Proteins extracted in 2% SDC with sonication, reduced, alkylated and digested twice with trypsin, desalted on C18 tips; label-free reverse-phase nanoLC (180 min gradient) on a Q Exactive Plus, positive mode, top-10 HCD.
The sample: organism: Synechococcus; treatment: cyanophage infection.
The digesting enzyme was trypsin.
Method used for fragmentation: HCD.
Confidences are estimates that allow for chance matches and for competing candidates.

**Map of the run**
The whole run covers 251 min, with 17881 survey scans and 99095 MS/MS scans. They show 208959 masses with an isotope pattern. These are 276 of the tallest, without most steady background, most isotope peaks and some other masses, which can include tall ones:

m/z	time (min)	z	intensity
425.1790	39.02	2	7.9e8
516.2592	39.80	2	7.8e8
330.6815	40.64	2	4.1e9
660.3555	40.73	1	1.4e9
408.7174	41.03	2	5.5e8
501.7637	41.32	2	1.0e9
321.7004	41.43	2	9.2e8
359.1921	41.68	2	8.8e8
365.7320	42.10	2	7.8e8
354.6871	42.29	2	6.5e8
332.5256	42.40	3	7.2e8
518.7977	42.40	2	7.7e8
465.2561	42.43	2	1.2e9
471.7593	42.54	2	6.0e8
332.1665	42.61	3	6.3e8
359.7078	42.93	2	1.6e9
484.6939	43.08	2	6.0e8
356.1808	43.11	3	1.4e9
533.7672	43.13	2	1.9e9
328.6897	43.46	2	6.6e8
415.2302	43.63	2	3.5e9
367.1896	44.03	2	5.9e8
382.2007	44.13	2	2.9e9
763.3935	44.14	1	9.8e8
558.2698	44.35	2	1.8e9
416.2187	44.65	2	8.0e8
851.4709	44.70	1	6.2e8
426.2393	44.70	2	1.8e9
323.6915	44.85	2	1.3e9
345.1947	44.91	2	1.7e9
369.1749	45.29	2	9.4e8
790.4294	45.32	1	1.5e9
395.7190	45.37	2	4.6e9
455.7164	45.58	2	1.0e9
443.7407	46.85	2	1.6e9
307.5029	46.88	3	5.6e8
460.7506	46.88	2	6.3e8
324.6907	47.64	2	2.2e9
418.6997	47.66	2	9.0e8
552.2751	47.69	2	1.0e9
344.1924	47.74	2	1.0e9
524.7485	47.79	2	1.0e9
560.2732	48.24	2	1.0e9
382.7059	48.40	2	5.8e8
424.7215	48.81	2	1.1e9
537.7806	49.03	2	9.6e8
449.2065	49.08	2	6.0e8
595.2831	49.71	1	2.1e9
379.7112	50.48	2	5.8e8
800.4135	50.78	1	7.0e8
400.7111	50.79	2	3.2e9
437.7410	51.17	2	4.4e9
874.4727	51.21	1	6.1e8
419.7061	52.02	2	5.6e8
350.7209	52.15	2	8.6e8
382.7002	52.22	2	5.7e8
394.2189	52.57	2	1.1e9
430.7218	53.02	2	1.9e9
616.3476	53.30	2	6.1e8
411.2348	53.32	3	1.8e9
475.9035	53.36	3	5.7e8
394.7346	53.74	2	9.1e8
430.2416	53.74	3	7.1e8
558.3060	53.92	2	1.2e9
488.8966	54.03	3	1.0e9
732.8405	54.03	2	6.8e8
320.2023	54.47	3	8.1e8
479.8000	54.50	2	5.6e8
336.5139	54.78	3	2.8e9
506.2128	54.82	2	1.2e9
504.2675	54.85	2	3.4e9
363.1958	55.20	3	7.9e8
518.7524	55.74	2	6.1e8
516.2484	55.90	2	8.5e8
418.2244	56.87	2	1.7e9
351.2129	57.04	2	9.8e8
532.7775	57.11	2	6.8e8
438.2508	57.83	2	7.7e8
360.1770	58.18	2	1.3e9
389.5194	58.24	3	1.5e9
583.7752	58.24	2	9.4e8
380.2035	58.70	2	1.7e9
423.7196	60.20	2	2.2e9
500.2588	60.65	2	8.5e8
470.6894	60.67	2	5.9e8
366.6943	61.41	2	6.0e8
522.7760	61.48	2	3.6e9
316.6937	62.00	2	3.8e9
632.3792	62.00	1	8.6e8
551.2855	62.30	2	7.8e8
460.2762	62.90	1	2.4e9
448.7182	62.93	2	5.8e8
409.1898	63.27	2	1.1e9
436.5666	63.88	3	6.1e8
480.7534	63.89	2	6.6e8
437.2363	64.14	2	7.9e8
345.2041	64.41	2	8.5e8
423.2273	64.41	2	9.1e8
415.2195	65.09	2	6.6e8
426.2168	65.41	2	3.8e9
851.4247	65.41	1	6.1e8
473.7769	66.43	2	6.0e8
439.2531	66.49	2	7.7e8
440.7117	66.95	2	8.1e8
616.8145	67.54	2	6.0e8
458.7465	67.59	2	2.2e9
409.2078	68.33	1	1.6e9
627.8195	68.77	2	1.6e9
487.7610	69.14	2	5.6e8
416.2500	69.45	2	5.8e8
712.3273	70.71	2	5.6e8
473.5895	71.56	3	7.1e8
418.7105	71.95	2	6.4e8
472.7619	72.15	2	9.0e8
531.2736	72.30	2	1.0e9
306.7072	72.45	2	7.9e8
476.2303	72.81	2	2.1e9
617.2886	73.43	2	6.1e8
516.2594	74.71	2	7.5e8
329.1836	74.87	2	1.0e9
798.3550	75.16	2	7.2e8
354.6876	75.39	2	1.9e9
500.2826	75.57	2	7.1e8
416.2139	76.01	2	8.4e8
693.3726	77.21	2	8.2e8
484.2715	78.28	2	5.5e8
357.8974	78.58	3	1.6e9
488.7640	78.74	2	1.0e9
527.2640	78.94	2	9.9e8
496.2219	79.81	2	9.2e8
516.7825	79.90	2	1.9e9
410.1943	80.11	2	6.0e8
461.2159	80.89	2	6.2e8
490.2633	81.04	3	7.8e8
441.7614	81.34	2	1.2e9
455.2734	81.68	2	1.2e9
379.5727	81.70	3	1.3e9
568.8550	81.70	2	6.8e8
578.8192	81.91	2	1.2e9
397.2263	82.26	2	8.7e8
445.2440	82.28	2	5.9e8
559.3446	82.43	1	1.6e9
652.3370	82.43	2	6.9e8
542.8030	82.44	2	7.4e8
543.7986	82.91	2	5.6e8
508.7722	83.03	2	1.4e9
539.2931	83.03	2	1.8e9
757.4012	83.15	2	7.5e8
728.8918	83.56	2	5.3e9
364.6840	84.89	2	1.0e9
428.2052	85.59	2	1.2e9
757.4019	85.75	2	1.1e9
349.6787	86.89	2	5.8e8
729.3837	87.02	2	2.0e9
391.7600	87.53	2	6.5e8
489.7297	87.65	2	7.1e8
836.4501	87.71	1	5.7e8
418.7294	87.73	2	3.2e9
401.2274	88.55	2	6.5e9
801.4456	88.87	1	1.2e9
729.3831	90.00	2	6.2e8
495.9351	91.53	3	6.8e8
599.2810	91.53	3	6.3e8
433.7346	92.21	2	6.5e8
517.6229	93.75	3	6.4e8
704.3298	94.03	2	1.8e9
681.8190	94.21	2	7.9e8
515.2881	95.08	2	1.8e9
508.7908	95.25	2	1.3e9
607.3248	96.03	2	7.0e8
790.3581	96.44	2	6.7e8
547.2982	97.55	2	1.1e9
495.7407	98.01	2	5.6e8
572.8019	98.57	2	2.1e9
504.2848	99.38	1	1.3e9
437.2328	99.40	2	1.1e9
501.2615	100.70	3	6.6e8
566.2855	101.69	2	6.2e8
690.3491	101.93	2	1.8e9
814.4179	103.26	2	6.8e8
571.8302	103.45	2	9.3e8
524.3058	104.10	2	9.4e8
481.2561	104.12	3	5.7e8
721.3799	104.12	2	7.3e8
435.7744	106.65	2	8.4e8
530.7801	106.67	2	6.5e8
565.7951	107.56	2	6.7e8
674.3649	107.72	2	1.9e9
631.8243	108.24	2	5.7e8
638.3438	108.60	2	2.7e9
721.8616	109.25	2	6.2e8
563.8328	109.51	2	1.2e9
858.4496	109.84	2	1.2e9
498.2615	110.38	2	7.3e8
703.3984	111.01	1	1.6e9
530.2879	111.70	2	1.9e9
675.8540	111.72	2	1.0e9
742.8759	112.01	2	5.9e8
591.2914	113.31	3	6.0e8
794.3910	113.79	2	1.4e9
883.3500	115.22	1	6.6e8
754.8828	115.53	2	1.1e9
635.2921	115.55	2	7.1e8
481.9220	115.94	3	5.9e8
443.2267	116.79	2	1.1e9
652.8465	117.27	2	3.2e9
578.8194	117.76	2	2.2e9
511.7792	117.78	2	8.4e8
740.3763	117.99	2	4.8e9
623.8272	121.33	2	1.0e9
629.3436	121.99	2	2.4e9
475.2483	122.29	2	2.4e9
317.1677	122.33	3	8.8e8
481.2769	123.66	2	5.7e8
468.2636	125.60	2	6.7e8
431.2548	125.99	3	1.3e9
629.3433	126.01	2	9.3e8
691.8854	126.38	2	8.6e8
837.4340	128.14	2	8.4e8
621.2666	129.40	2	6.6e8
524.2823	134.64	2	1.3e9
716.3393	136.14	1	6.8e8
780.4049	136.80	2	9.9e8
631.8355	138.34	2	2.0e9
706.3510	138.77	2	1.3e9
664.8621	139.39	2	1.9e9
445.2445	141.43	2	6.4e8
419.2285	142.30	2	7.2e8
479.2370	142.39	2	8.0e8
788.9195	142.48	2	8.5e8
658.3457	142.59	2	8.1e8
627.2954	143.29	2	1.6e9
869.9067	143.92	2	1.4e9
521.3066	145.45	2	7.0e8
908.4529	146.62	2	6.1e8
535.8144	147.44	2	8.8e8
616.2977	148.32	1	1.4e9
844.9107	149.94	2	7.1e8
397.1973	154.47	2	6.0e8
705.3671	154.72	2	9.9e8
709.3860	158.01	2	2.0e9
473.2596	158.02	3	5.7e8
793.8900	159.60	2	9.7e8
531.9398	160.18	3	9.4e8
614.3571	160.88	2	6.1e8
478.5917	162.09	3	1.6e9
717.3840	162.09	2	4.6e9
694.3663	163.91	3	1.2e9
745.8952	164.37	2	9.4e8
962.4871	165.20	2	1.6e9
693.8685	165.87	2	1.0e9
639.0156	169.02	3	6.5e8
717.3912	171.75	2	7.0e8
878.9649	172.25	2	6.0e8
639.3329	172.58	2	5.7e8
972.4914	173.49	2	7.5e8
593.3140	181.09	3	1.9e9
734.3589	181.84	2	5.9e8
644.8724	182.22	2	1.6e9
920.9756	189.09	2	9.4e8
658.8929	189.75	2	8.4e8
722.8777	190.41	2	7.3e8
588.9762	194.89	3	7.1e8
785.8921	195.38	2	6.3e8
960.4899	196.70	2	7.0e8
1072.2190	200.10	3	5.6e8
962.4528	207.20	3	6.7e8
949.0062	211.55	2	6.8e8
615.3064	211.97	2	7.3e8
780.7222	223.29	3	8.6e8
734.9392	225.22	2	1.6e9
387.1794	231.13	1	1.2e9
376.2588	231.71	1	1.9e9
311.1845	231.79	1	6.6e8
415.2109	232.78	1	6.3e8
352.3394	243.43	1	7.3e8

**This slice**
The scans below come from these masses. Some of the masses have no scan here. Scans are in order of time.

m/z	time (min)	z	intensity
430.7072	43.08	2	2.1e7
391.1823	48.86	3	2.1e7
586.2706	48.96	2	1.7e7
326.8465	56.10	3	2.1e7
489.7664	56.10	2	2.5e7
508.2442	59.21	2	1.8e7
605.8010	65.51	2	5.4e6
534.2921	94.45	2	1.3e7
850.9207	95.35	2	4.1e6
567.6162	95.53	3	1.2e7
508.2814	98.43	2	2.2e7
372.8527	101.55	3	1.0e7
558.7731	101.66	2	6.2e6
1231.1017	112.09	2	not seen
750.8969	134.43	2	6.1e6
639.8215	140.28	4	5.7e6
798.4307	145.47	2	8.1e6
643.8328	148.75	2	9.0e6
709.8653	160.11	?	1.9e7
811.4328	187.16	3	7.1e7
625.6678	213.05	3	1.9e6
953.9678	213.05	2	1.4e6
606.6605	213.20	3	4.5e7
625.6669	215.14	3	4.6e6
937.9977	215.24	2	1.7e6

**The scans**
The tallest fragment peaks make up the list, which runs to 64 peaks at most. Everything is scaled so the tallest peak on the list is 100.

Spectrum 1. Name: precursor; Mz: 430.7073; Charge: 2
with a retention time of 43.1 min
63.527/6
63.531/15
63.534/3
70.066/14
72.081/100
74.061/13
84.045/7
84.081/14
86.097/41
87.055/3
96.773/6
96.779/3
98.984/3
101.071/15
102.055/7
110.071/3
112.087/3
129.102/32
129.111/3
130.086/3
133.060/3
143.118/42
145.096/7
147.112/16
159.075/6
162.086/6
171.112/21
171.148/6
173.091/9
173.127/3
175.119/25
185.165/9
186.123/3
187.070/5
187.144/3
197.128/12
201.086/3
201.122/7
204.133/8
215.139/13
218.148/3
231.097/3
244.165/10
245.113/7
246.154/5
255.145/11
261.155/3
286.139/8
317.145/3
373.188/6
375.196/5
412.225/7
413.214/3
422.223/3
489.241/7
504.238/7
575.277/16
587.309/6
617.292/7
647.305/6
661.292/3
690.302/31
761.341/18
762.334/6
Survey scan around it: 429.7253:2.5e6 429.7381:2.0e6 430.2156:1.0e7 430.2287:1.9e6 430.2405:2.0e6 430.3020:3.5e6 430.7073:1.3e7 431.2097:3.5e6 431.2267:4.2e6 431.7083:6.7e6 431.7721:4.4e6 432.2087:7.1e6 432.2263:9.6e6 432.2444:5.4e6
Peptide call: VADAEEAR
Confidence: 0.99
Ions assigned:
72.08: V immonium
143.12: a2
690.30: y6
175.12: y1
171.11: b2
761.34: y7
575.28: y5
173.09: AE-28 internal
286.14: b3
84.05: E-18 immonium
504.24: y4
102.06: E immonium
159.08: AD-28 internal
187.07: AD internal
246.15: y2
375.20: y3
112.09: R-17 immonium
201.09: AE internal
129.11: R immonium

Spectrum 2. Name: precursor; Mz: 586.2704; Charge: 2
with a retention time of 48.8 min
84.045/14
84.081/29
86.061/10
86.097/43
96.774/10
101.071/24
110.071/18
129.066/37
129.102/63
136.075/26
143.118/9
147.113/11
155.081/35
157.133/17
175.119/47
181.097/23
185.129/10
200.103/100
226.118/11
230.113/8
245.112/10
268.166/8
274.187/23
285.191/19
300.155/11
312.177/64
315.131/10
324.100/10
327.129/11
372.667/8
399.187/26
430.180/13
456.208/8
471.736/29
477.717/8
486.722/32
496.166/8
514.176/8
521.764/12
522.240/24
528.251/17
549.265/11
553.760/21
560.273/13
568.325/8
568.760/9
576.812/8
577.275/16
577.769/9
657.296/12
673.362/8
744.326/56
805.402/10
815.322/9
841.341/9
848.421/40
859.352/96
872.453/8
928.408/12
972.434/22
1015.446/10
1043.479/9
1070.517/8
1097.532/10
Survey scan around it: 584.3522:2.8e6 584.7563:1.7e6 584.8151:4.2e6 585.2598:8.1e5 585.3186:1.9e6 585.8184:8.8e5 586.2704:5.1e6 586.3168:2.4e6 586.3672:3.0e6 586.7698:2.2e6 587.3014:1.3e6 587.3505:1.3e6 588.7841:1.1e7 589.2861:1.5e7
Peptide call: GAALDSETDHR
Confidence: 0.99
Ions assigned:
200.10: b3
859.35: y7
312.18: y2
744.33: y6
175.12: y1
86.10: L/I immonium
129.07: b2
486.72: y8^2+
522.24: y9^2+
101.07: a2
972.43: y8
110.07: H immonium
157.13: AL-28 internal
528.25: y4
84.05: E-18 immonium
430.18: y7^2+
657.30: y5
300.16: ALD internal
185.13: AL internal
841.34: y7-18
1043.48: y9
372.67: y6^2+
477.72: y8-18^2+

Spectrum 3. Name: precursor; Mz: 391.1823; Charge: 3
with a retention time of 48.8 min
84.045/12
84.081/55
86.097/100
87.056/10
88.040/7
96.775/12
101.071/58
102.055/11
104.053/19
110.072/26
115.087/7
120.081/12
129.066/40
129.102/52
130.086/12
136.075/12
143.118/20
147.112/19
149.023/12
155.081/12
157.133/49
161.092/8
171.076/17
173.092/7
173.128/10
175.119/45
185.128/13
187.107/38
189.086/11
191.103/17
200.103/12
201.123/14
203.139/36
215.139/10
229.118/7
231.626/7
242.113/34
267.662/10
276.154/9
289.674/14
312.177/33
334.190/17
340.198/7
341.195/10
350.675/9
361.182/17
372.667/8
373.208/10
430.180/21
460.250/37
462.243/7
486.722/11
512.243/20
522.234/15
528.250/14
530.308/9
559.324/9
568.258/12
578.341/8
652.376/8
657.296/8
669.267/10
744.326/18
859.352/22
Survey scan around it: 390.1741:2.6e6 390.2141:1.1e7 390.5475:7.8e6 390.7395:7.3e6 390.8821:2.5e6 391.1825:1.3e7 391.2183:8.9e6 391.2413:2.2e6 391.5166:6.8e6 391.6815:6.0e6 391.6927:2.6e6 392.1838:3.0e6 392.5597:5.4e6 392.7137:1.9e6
The same neutral mass as scan 2, at another charge and at about the same time. Shared peaks include scan 2's y2, y4, y5, y6, y6^2+, y7, y7^2+ and y8^2+.
Peptide call: GAALDSETDHR
Confidence: 0.99
Ions assigned:
86.10: L/I immonium
101.07: a2
175.12: y1
129.07: b2
312.18: y2
110.07: H immonium
859.35: y7
430.18: y7^2+
744.33: y6
528.25: y4
84.05: E-18 immonium
200.10: b3
486.72: y8^2+
102.06: E immonium
372.67: y6^2+
657.30: y5
88.04: D immonium

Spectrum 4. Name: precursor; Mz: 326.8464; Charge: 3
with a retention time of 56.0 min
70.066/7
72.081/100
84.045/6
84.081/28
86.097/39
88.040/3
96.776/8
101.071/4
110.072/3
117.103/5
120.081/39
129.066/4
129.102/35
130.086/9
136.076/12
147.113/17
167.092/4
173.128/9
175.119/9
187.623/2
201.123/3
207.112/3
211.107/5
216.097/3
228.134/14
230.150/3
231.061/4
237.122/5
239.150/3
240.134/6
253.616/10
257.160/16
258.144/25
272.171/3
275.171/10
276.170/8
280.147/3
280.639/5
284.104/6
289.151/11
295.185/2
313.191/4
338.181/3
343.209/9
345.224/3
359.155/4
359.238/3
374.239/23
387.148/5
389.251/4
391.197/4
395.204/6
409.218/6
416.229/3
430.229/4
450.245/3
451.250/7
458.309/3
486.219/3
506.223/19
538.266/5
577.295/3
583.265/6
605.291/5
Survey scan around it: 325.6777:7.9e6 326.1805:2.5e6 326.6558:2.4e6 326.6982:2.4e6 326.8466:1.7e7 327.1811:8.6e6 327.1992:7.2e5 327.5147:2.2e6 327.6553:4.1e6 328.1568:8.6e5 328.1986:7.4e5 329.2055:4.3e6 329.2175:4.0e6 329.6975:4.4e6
Peptide call: FKDDVVQK
Confidence: 0.99
Ions assigned:
72.08: V immonium
120.08: F immonium
129.10: y1-18
84.08: K-17 immonium
258.14: y2-17
374.24: y3
506.22: b4
147.11: y1
257.16: y2-18
228.13: VQ internal
253.62: b4^2+
275.17: y2
130.09: y1-17
276.17: b2
84.05: Q-17 immonium
605.29: b5
231.06: DD internal
101.07: Q immonium
359.16: KDD internal
391.20: b3
416.23: y7^2+
577.30: a5
88.04: D immonium
187.62: y3^2+

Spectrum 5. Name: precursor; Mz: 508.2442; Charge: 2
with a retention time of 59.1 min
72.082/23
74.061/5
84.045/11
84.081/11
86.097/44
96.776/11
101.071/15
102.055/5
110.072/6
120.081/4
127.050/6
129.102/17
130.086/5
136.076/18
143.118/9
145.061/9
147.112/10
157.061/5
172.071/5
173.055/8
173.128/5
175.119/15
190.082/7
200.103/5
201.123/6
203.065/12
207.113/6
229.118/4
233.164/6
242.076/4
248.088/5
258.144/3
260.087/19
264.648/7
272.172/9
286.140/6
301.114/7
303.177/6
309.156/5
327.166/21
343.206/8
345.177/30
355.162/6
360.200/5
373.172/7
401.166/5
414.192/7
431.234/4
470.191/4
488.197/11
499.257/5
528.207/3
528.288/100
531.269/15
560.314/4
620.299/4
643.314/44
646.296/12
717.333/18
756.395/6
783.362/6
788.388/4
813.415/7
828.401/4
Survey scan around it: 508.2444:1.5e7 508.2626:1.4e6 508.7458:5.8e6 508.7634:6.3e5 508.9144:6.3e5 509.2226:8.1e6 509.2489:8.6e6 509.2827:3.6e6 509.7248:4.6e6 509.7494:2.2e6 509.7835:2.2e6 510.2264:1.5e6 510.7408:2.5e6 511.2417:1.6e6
Peptide call: SN(deam)GIDPAGQR
Confidence: 0.98
Ions assigned:
528.29: y5
86.10: L/I immonium
643.31: y6
345.18: a4
260.09: b3
101.07: Q immonium
175.12: y1
203.07: b2
84.05: Q-17 immonium
488.20: b5
145.06: N(deam)G-28 internal
173.06: N(deam)G internal
373.17: b4
264.65: y5^2+
813.42: y8
303.18: y2
756.40: y7
355.16: b4-18
201.12: ID-28 internal
286.14: N(deam)GI internal
360.20: y3
401.17: N(deam)GID internal
431.23: y4
229.12: ID internal
470.19: b5-18
242.08: b3-18

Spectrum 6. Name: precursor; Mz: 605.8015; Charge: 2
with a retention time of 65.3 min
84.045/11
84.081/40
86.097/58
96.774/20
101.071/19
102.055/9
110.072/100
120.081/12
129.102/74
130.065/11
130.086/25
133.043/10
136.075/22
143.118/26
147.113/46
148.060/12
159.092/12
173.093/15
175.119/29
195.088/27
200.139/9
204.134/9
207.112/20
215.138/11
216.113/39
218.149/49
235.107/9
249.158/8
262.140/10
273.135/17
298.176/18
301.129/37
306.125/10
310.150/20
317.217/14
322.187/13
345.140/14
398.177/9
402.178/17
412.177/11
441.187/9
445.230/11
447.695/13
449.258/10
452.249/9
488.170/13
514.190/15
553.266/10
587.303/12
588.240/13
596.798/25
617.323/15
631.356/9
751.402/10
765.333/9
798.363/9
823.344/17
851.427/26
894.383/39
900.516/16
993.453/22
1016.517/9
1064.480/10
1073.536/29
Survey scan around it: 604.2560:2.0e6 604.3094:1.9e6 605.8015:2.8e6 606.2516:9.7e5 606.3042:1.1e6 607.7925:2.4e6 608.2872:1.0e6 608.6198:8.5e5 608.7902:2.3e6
Peptide call: HGEQQGWAVAK
Confidence: 0.99
Ions assigned:
110.07: H immonium
129.10: y1-18
218.15: y2
147.11: y1
84.08: K-17 immonium
894.38: b8
1073.54: y10
195.09: b2
596.80: precursor-18^2+
130.09: y1-17
993.45: b9
101.07: Q immonium
823.34: b7
317.22: y3
447.70: b8^2+
159.09: W immonium
412.18: b7^2+
84.05: E-18 immonium
1064.48: b10
200.14: y2-18
102.06: E immonium
1016.52: y9
631.36: y6

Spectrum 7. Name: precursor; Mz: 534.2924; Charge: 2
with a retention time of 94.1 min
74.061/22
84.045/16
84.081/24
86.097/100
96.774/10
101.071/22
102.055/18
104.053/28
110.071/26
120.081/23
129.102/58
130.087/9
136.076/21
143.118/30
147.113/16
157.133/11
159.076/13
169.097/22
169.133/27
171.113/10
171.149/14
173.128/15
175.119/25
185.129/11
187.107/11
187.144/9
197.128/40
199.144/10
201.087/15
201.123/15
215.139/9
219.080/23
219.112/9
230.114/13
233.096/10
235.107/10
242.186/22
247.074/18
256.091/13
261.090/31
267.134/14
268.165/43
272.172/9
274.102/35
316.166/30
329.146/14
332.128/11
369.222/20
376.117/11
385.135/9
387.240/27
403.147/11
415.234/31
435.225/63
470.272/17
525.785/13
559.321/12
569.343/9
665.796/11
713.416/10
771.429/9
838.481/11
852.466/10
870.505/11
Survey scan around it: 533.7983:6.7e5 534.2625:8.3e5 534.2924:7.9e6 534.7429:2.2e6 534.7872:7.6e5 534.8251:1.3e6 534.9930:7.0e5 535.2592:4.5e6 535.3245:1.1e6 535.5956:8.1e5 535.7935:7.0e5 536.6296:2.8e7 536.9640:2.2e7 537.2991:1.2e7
Peptide call: TQENLLPPR
Confidence: 0.90
Ions assigned:
86.10: L/I immonium
175.12: y1
101.07: Q immonium
74.06: a1
369.22: y3
102.06: E immonium
84.05: E-18 immonium
525.79: precursor-17^2+
230.11: b2
838.48: y7
272.17: y2

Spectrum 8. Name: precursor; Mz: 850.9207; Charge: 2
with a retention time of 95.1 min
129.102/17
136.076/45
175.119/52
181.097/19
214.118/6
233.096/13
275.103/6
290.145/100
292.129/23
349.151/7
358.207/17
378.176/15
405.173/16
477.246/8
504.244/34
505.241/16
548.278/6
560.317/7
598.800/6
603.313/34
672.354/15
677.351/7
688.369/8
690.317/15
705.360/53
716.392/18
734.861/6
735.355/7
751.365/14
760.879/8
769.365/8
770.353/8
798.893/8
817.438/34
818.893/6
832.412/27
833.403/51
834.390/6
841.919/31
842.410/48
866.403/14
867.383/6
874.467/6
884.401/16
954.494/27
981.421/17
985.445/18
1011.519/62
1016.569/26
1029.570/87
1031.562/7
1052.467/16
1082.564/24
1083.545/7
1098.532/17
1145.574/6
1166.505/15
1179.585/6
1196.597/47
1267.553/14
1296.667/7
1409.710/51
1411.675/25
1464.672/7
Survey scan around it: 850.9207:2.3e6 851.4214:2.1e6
Peptide call: YQGGVNAGHTIVVDDR
Confidence: 0.99
Ions assigned:
290.15: y2
1011.52: y9
705.36: y14^2+
175.12: y1
1409.71: y14
842.41: precursor-17^2+
1196.60: y11
136.08: Y immonium
817.44: y7
504.24: y4
603.31: y5
841.92: precursor-18^2+
954.49: y8
1411.68: b14
1082.56: y10
292.13: b2
716.39: y6
985.45: b10
1098.53: b11
884.40: b9
405.17: y3
505.24: b5
690.32: b7
760.88: y15-17^2+
477.25: a5
349.15: b3
1296.67: b13
214.12: VN internal
598.80: y11^2+
867.38: b9-17
275.10: b2-17
1179.59: b12-18

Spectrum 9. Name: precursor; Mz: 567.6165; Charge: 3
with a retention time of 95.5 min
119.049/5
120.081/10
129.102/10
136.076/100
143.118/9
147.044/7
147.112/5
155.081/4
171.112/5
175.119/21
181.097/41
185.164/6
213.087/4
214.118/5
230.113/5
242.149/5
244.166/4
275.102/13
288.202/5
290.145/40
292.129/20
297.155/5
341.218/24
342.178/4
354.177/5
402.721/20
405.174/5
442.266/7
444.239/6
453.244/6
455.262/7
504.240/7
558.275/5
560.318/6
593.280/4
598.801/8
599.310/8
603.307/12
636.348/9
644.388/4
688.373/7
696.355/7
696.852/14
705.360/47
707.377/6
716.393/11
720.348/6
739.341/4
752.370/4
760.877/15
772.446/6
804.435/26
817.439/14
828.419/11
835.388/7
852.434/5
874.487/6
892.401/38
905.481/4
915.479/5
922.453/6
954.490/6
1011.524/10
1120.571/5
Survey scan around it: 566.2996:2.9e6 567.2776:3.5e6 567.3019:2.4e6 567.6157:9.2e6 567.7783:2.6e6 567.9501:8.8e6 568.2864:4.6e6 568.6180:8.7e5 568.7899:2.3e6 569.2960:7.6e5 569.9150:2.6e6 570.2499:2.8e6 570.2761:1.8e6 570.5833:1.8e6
Same neutral mass as scan 8, in a different charge state and at about the same time. Shared peaks include scan 8's y4, y5, y6, y7, y8, y9, y11^2+ and y14^2+.
Peptide call: YQGGVNAGHTIVVDDR
Confidence: 0.99
Ions assigned:
136.08: Y immonium
705.36: y14^2+
290.15: y2
175.12: y1
292.13: b2
760.88: y15-17^2+
817.44: y7
696.85: y14-17^2+
275.10: b2-17
603.31: y5
716.39: y6
1011.52: y9
598.80: y11^2+
696.36: y14-18^2+
504.24: y4
954.49: y8
214.12: VN internal
405.17: y3
342.18: QGGV internal

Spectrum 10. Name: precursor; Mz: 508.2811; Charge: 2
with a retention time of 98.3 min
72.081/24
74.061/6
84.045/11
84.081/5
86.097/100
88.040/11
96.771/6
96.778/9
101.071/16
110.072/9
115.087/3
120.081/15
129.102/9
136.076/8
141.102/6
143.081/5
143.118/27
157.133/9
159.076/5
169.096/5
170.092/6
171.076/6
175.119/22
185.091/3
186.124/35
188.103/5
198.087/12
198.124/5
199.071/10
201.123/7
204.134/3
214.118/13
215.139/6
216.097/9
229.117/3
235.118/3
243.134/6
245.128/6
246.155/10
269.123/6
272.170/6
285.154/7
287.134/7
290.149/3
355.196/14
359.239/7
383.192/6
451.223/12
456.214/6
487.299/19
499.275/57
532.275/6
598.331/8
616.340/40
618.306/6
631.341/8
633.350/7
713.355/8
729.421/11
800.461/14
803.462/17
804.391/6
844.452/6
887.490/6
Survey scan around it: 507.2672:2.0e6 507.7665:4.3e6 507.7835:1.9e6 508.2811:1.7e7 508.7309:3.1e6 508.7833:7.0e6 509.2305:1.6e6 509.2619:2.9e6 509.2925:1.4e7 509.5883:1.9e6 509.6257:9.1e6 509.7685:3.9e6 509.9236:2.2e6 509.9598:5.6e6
Peptide call: QSAIEQLAR
Confidence: 0.99
Ions assigned:
86.10: L/I immonium
499.28: precursor-18^2+
616.34: y5
175.12: y1
487.30: y4
101.07: a1
800.46: y7
198.09: b2-18
84.05: E-18 immonium
729.42: y6
246.16: y2
199.07: b2-17
216.10: b2
598.33: y5-18
287.13: b3
359.24: y3
215.14: IE-28 internal
887.49: y8
269.12: b3-18
243.13: IE internal
383.19: b4-17
159.08: SA internal
188.10: a2

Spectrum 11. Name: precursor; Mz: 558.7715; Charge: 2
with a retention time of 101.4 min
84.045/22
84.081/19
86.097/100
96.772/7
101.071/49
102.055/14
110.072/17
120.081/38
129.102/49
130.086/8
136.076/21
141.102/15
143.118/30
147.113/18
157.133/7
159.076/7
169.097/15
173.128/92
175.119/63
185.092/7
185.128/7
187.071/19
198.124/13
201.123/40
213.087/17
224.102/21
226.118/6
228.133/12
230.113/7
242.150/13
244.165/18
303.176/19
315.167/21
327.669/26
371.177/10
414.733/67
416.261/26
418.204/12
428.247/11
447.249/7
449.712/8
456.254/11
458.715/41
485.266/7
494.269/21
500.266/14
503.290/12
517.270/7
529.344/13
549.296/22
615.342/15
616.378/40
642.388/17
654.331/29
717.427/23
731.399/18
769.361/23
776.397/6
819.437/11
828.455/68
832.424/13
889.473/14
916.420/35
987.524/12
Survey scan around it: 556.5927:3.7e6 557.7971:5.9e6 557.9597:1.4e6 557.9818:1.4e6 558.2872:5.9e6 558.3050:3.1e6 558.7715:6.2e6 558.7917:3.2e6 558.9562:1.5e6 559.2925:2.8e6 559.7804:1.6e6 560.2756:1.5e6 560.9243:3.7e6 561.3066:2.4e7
Peptide call: SIFDHVQN(deam)R
Confidence: 0.85
Ions assigned:
86.10: L/I immonium
173.13: a2
175.12: y1
101.07: Q immonium
458.72: y7^2+
201.12: b2
120.08: F immonium
916.42: y7
654.33: y5
327.67: y5^2+
769.36: y6
84.05: Q-17 immonium
110.07: H immonium
418.20: y3
449.71: y7-18^2+
517.27: y4

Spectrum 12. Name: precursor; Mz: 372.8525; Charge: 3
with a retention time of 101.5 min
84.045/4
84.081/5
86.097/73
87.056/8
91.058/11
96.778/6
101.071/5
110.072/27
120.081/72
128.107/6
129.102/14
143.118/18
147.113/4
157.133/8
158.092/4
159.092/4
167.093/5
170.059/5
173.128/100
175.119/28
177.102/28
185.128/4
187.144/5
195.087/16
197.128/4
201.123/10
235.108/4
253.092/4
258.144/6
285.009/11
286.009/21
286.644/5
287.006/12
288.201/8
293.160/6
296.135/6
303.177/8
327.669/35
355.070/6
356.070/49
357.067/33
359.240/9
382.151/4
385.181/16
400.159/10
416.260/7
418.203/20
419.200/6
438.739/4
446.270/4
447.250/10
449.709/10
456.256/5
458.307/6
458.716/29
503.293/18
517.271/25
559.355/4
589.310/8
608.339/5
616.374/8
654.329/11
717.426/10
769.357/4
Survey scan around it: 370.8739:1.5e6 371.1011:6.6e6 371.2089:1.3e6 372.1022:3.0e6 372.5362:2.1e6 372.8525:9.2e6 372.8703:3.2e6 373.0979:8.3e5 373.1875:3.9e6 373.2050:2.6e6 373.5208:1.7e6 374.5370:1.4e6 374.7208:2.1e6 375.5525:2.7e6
Same neutral mass as scan 11, in a different charge state and at about the same time. Shared peaks include that scan's b2, y1, y3, y4, y5, y5^2+, y6 and y7^2+.
Peptide call: SIFDHVQN(deam)R
Confidence: 0.90
Not ruled out: SIFDHVQ(deam)NR [0.10]
Ions assigned (first sequence):
173.13: a2
86.10: L/I immonium
120.08: F immonium
327.67: y5^2+
458.72: y7^2+
175.12: y1
110.07: H immonium
517.27: y4
418.20: y3
385.18: y6^2+
654.33: y5
449.71: y7-18^2+
201.12: b2
400.16: FDH internal
101.07: Q immonium
769.36: y6
158.09: y1-17
84.05: Q-17 immonium
253.09: DH internal

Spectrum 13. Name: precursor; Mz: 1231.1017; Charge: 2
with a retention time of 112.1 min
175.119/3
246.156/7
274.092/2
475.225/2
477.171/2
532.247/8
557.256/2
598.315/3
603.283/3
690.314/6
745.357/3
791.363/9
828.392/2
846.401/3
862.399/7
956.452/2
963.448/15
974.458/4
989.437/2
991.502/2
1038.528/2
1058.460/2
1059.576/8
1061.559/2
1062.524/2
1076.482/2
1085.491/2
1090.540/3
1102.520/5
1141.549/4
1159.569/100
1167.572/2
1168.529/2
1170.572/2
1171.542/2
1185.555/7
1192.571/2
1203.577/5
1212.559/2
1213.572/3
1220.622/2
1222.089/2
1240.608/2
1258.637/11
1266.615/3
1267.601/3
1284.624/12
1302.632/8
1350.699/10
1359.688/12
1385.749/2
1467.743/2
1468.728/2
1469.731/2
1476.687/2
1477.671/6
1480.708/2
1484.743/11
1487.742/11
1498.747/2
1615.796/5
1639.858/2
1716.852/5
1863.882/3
Peptide call: ILDQQM(ox)TQQTVPVTATSAGGGDAR
Confidence: 0.99
Ions assigned:
1159.57: y13
963.45: y11
1284.62: b11-18
1359.69: y15
1258.64: y14
1487.74: y16
791.36: y9
532.25: y6
1302.63: b11
246.16: y2
1185.56: b10-18
862.40: y10
690.31: y8
1102.52: b9
1716.85: y18
1615.80: y17
974.46: b8
1141.55: y13-18
603.28: y7
745.36: b6
1863.88: y19
175.12: y1
846.40: b7
598.32: b5
956.45: b8-18
475.23: y5
1062.52: y12
1469.73: y16-18
1085.49: b9-17
1222.09: precursor-18^2+
1498.75: b13
828.39: b7-18

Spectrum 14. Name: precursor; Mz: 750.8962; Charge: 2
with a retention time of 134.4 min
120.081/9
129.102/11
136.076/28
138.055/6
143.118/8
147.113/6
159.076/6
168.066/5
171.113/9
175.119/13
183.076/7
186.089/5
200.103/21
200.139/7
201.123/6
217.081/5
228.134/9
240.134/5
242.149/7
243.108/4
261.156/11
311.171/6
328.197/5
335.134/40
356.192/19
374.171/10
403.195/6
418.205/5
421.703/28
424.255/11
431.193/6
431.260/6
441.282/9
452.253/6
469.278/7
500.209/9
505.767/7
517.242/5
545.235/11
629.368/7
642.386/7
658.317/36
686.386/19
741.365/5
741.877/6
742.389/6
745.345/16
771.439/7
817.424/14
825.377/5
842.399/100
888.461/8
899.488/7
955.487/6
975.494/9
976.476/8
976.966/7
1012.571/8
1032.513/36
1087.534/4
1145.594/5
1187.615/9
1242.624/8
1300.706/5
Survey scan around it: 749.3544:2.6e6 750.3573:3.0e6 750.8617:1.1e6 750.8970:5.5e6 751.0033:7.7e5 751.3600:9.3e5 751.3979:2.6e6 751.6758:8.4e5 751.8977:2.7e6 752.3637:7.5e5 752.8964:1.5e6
Peptide call: no peptide assigned

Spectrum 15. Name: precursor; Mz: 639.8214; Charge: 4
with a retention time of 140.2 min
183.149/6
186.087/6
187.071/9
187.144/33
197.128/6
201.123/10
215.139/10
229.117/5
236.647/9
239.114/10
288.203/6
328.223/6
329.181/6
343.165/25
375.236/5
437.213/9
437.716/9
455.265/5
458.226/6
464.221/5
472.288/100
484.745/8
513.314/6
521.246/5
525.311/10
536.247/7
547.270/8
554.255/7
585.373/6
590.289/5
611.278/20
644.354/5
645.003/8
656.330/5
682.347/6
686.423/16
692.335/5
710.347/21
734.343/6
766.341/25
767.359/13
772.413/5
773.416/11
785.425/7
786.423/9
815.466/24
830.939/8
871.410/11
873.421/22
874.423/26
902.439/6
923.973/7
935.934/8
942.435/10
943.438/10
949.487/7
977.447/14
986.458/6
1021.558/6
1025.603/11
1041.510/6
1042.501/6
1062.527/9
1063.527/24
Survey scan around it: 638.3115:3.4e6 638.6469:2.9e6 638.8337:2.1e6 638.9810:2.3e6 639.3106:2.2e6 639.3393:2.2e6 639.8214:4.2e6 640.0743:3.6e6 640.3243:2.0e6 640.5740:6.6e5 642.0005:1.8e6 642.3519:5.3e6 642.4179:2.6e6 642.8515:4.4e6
Peptide call: THDSIGVGEDGPTHQPIETIPSLR
Confidence: 0.99
Ions assigned:
472.29: y4
187.14: TI-28 internal
766.34: b15^2+
815.47: y7
710.35: b7
611.28: b6
686.42: y6
977.45: b19-18^2+
767.36: b8
773.42: y14^2+
1025.60: y9
871.41: b17^2+
201.12: SI internal
215.14: TI internal
239.11: b2
236.65: y4^2+
187.07: GE internal
935.93: b18^2+
830.94: y15^2+
923.97: y17^2+
554.26: b5
536.25: b5-18
986.46: b19^2+
585.37: y5
682.35: a7
197.13: TI-18 internal
288.20: y2
455.27: y4-17
692.34: b7-18
375.24: y3

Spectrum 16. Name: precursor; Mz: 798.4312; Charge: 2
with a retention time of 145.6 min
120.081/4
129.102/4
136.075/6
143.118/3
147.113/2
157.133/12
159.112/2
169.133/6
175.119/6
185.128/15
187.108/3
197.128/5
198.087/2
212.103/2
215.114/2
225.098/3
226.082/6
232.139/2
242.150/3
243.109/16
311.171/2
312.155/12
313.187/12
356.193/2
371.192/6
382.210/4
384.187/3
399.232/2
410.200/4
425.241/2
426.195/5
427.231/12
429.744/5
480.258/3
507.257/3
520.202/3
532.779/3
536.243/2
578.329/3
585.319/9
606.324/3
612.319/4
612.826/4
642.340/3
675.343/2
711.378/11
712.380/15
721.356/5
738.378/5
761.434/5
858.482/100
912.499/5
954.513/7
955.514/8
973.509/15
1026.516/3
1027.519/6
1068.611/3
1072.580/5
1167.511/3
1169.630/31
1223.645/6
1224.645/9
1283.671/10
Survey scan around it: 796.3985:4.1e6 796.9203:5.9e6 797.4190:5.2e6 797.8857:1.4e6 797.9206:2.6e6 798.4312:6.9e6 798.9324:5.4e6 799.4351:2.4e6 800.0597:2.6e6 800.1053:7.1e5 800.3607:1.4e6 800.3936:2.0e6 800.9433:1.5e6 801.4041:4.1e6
Peptide call: ALQNPVDPPALYAAR
Confidence: 0.99
Ions assigned:
858.48: y8
1169.63: y11
243.11: QN internal
185.13: b2
973.51: y9
312.16: PVD internal
157.13: a2
313.19: b3
427.23: b4
1283.67: y12
585.32: y11^2+
175.12: y1
136.08: Y immonium
169.13: PV-28 internal
426.20: NPVD internal
429.74: y8^2+
197.13: PV internal
721.36: b7-17
761.43: y7
1072.58: y10
738.38: b7
410.20: b4-17
507.26: b5-17
480.26: y4
642.34: y12^2+
242.15: LQ internal
606.32: b6-17
356.19: LQN internal
399.23: a4
215.11: QN-28 internal
311.17: NPV internal
212.10: NP internal

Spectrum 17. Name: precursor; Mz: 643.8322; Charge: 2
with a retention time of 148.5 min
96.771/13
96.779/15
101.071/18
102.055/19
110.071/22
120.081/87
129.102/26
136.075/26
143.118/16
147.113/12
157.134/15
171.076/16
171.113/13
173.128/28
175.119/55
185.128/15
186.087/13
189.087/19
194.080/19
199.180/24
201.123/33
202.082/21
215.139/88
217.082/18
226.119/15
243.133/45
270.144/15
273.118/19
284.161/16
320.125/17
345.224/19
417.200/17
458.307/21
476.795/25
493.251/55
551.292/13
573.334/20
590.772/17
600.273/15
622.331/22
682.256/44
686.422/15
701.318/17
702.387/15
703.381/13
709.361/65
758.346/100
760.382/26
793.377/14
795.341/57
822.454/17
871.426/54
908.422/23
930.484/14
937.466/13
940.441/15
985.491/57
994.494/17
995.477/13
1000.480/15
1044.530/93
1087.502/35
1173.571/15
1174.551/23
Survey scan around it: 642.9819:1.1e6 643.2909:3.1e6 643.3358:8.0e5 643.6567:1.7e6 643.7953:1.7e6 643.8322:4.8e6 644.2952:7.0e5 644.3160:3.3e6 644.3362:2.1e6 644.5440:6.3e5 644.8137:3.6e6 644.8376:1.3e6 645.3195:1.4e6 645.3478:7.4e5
Peptide call: LEGGDELDLGLR
Confidence: 0.99
Ions assigned:
1044.53: y10
215.14: a2
175.12: y1
243.13: b2
458.31: y4
573.33: y5
345.22: y3
102.06: E immonium
686.42: y6
1173.57: y11
930.48: y8

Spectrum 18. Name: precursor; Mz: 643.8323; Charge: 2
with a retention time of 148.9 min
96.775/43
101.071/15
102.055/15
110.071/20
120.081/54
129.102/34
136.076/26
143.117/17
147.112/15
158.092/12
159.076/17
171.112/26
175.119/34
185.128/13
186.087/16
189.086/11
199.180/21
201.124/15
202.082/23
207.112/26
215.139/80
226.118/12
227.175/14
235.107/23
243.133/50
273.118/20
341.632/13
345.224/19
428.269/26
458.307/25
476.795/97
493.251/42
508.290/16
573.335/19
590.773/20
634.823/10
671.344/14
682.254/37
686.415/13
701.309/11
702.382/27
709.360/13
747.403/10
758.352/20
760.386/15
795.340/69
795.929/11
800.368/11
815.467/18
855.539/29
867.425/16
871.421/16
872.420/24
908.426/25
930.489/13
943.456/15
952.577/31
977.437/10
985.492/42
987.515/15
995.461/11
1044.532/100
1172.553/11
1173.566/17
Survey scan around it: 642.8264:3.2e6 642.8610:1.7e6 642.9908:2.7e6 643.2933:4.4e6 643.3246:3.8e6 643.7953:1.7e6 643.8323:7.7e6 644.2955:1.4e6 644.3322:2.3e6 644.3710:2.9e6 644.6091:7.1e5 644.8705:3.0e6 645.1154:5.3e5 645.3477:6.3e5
The same precursor as scan 17 and at about the same time. The peaks in common include scan 17's y1, y3, y4, y5, y6, y8, y10 and y11.
Peptide call: LEGGDELDLGLR
Confidence: 0.99
Ions assigned:
1044.53: y10
215.14: a2
243.13: b2
175.12: y1
458.31: y4
573.34: y5
345.22: y3
815.47: y7
1173.57: y11
987.52: y9
102.06: E immonium
686.42: y6
930.49: y8
158.09: y1-17
634.82: precursor-18^2+

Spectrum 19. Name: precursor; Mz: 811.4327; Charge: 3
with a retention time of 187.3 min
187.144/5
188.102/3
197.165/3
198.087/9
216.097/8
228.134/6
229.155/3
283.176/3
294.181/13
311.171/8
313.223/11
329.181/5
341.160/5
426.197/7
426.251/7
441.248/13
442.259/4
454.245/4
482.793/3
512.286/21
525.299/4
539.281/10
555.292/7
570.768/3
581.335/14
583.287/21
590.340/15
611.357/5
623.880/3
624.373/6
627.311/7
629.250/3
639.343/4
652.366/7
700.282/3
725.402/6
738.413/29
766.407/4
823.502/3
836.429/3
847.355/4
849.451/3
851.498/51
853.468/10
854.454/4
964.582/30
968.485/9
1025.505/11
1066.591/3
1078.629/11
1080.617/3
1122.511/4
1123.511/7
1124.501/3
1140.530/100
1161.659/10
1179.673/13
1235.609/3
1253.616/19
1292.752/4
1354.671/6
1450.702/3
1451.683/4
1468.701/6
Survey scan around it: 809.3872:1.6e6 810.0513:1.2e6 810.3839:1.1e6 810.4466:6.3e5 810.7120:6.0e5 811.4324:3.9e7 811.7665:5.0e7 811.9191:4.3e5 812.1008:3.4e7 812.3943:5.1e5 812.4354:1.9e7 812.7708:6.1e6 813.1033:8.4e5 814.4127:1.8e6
Peptide call: none found

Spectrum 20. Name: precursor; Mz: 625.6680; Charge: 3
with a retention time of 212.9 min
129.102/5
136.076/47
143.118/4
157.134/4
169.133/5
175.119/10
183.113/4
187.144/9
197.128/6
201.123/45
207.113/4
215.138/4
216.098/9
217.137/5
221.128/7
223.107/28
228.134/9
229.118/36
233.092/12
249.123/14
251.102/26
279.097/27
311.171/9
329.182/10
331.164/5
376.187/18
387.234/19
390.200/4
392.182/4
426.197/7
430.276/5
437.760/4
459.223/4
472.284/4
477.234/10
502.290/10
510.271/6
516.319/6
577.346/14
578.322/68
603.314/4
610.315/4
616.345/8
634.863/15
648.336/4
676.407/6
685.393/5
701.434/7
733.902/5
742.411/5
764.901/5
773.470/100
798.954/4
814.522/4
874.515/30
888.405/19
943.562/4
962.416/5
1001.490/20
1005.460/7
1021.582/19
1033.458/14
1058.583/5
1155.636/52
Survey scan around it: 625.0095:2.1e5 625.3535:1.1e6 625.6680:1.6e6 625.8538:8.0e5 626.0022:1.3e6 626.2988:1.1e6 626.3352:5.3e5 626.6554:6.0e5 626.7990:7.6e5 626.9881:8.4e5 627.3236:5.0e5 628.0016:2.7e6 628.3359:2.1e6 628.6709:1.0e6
Peptide call: YDLNTLPDELK(cam)ELVR
Confidence: 0.85
Ions assigned:
578.32: y9^2+
1155.64: y9
136.08: Y immonium
279.10: b2
251.10: a2
634.86: y10^2+
329.18: LNT internal
175.12: y1
311.17: LNT-18 internal
701.43: y5
516.32: y4
733.90: y12-17^2+
685.39: y11^2+
742.41: y12^2+
1058.58: y8
392.18: b3
472.28: y7^2+
798.95: y13^2+
943.56: y7
814.52: y6

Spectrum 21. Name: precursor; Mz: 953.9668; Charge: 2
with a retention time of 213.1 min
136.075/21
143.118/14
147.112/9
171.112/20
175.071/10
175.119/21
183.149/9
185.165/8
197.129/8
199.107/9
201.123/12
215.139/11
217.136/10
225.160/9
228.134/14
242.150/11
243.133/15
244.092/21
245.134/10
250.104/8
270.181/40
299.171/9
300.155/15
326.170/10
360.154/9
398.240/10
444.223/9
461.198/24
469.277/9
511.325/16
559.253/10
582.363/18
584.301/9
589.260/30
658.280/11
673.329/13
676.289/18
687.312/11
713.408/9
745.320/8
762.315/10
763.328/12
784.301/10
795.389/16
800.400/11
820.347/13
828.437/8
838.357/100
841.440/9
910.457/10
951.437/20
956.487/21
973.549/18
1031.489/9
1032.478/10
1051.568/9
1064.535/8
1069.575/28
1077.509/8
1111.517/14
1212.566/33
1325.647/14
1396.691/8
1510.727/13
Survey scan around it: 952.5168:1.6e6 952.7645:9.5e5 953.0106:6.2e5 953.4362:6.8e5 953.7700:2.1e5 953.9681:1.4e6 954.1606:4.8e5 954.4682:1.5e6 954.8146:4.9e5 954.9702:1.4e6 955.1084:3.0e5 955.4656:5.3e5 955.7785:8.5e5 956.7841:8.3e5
Peptide call: GLVLGAAMDQLPTFDQSSG
Confidence: 0.99
Ions assigned:
838.36: y8
270.18: b3
589.26: PTFDQ internal
1069.58: b11
956.49: b10
171.11: b2
951.44: y9
582.36: b7
676.29: PTFDQS internal
511.33: b6
143.12: a2
820.35: y8-18
242.15: LGA internal
713.41: b8
360.15: y4-18
1051.57: b11-18
828.44: b9
250.10: y3

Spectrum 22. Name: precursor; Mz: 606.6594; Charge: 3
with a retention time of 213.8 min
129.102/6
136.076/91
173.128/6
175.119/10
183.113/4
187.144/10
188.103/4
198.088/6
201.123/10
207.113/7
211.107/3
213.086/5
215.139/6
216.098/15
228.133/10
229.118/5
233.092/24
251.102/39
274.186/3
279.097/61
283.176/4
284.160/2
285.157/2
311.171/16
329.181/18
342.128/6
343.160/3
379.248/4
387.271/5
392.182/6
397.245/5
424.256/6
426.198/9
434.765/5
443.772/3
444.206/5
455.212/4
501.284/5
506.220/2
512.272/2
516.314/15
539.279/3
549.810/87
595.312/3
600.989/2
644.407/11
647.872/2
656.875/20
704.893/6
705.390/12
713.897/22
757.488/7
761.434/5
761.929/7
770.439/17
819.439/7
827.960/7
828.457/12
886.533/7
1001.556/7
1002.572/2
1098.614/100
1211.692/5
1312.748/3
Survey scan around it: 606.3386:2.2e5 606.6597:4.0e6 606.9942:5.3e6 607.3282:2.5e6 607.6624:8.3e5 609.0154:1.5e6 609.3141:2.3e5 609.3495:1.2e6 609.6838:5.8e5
Compared with scan 20, this peptide measures about 57.03 Da lighter. The peaks in common include scan 20's b2, b3, y1 and y4. Shifted by that mass, divided by the ion's charge: that scan's y5 to 644.41, y6 to 757.49, y7 to 886.53, y7^2+ to 443.77, y8 to 1001.56.
Peptide call: YDLNTLPDELKELVR
Confidence: 0.99
Ions assigned:
1098.61: y9
136.08: Y immonium
549.81: y9^2+
279.10: b2
251.10: a2
713.90: y12^2+
656.88: y11^2+
329.18: LNT internal
770.44: y13^2+
311.17: LNT-18 internal
216.10: NT internal
516.31: y4
705.39: y12-17^2+
828.46: y14^2+ isotope
644.41: y5
187.14: TL-28 internal
175.12: y1
201.12: DL-28 internal
228.13: LN internal
819.44: y14-17^2+
761.93: y13-17^2+
1001.56: y8
757.49: y6
886.53: y7
827.96: y14^2+
392.18: b3
704.89: y12-18^2+
198.09: NT-18 internal
342.13: PDE internal
215.14: TL internal
444.21: DLNT internal
387.27: y3
761.43: y13-18^2+
501.28: y8^2+
229.12: DL internal
434.77: y7-18^2+
1211.69: y10
213.09: PD internal
455.21: LPDE internal
379.25: y6^2+
188.10: NT-28 internal
443.77: y7^2+
1312.75: y11
343.16: DLN internal
274.19: y2
647.87: y11-18^2+
600.99: precursor-17^3+
506.22: b4

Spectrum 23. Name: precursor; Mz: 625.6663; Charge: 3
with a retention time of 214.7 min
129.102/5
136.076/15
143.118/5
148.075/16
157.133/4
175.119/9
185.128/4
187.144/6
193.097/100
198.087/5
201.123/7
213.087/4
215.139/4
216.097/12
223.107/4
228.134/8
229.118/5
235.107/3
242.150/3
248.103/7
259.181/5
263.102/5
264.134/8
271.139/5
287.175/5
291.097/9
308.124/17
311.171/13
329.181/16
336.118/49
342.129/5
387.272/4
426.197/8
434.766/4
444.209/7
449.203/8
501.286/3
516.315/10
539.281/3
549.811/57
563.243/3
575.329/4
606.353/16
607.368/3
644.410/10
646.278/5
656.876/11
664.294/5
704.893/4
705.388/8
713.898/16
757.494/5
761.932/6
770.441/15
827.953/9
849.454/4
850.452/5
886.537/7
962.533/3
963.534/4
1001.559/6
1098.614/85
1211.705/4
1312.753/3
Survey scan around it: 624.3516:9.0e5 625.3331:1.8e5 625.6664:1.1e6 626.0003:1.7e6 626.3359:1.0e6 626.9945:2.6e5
Relative to scan 22, the neutral mass is about 57.02 Da heavier. Recurring here: scan 22's y9, y9^2+, y10, y11, y11^2+, y12^2+, y13^2+ and y14^2+. Shifted by that mass: that scan's b2 to 336.12, b3 to 449.20, b4 to 563.24.
Peptide call: (cam)-YDLNTLPDELKELVR
Confidence: 0.85
Ions assigned:
193.10: a1
1098.61: y9
549.81: y9^2+
336.12: b2
308.12: a2
606.35: y10^2+
713.90: y12^2+
329.18: LNT internal
770.44: y13^2+
136.08: Y immonium
311.17: LNT-18 internal
216.10: NT internal
656.88: y11^2+
516.32: y4
644.41: y5
175.12: y1
827.95: y14^2+
228.13: LN internal
705.39: y12-17^2+
449.20: b3
886.54: y7
201.12: DL-28 internal
444.21: DLNT internal
761.93: y13-17^2+
187.14: TL-28 internal
1001.56: y8
646.28: b5-18
198.09: NT-18 internal
757.49: y6
342.13: PDE internal
229.12: DL internal
664.29: b5
434.77: y7-18^2+
387.27: y3
1211.71: y10
704.89: y12-18^2+
213.09: PD internal
215.14: TL internal
563.24: b4
1312.75: y11
501.29: y8^2+

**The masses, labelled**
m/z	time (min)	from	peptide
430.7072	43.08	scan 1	VADAEEAR
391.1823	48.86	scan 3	GAALDSETDHR
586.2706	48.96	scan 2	GAALDSETDHR
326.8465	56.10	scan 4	FKDDVVQK
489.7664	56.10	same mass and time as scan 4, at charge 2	FKDDVVQK
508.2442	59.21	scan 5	SN(deam)GIDPAGQR
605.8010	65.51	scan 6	HGEQQGWAVAK
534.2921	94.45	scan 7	TQENLLPPR
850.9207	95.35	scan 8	YQGGVNAGHTIVVDDR
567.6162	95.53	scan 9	YQGGVNAGHTIVVDDR
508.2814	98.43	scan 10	QSAIEQLAR
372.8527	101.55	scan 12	SIFDHVQN(deam)R (site uncertain)
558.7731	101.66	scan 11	SIFDHVQN(deam)R
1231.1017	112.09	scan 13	ILDQQM(ox)TQQTVPVTATSAGGGDAR
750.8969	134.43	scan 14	unknown
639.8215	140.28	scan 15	THDSIGVGEDGPTHQPIETIPSLR
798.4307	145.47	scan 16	ALQNPVDPPALYAAR
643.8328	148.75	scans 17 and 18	LEGGDELDLGLR
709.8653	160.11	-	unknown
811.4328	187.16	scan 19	unknown
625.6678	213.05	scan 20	YDLNTLPDELK(cam)ELVR
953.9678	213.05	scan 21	GLVLGAAMDQLPTFDQSSG
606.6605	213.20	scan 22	YDLNTLPDELKELVR
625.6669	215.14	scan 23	(cam)-YDLNTLPDELKELVR
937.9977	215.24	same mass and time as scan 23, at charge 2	(cam)-YDLNTLPDELKELVR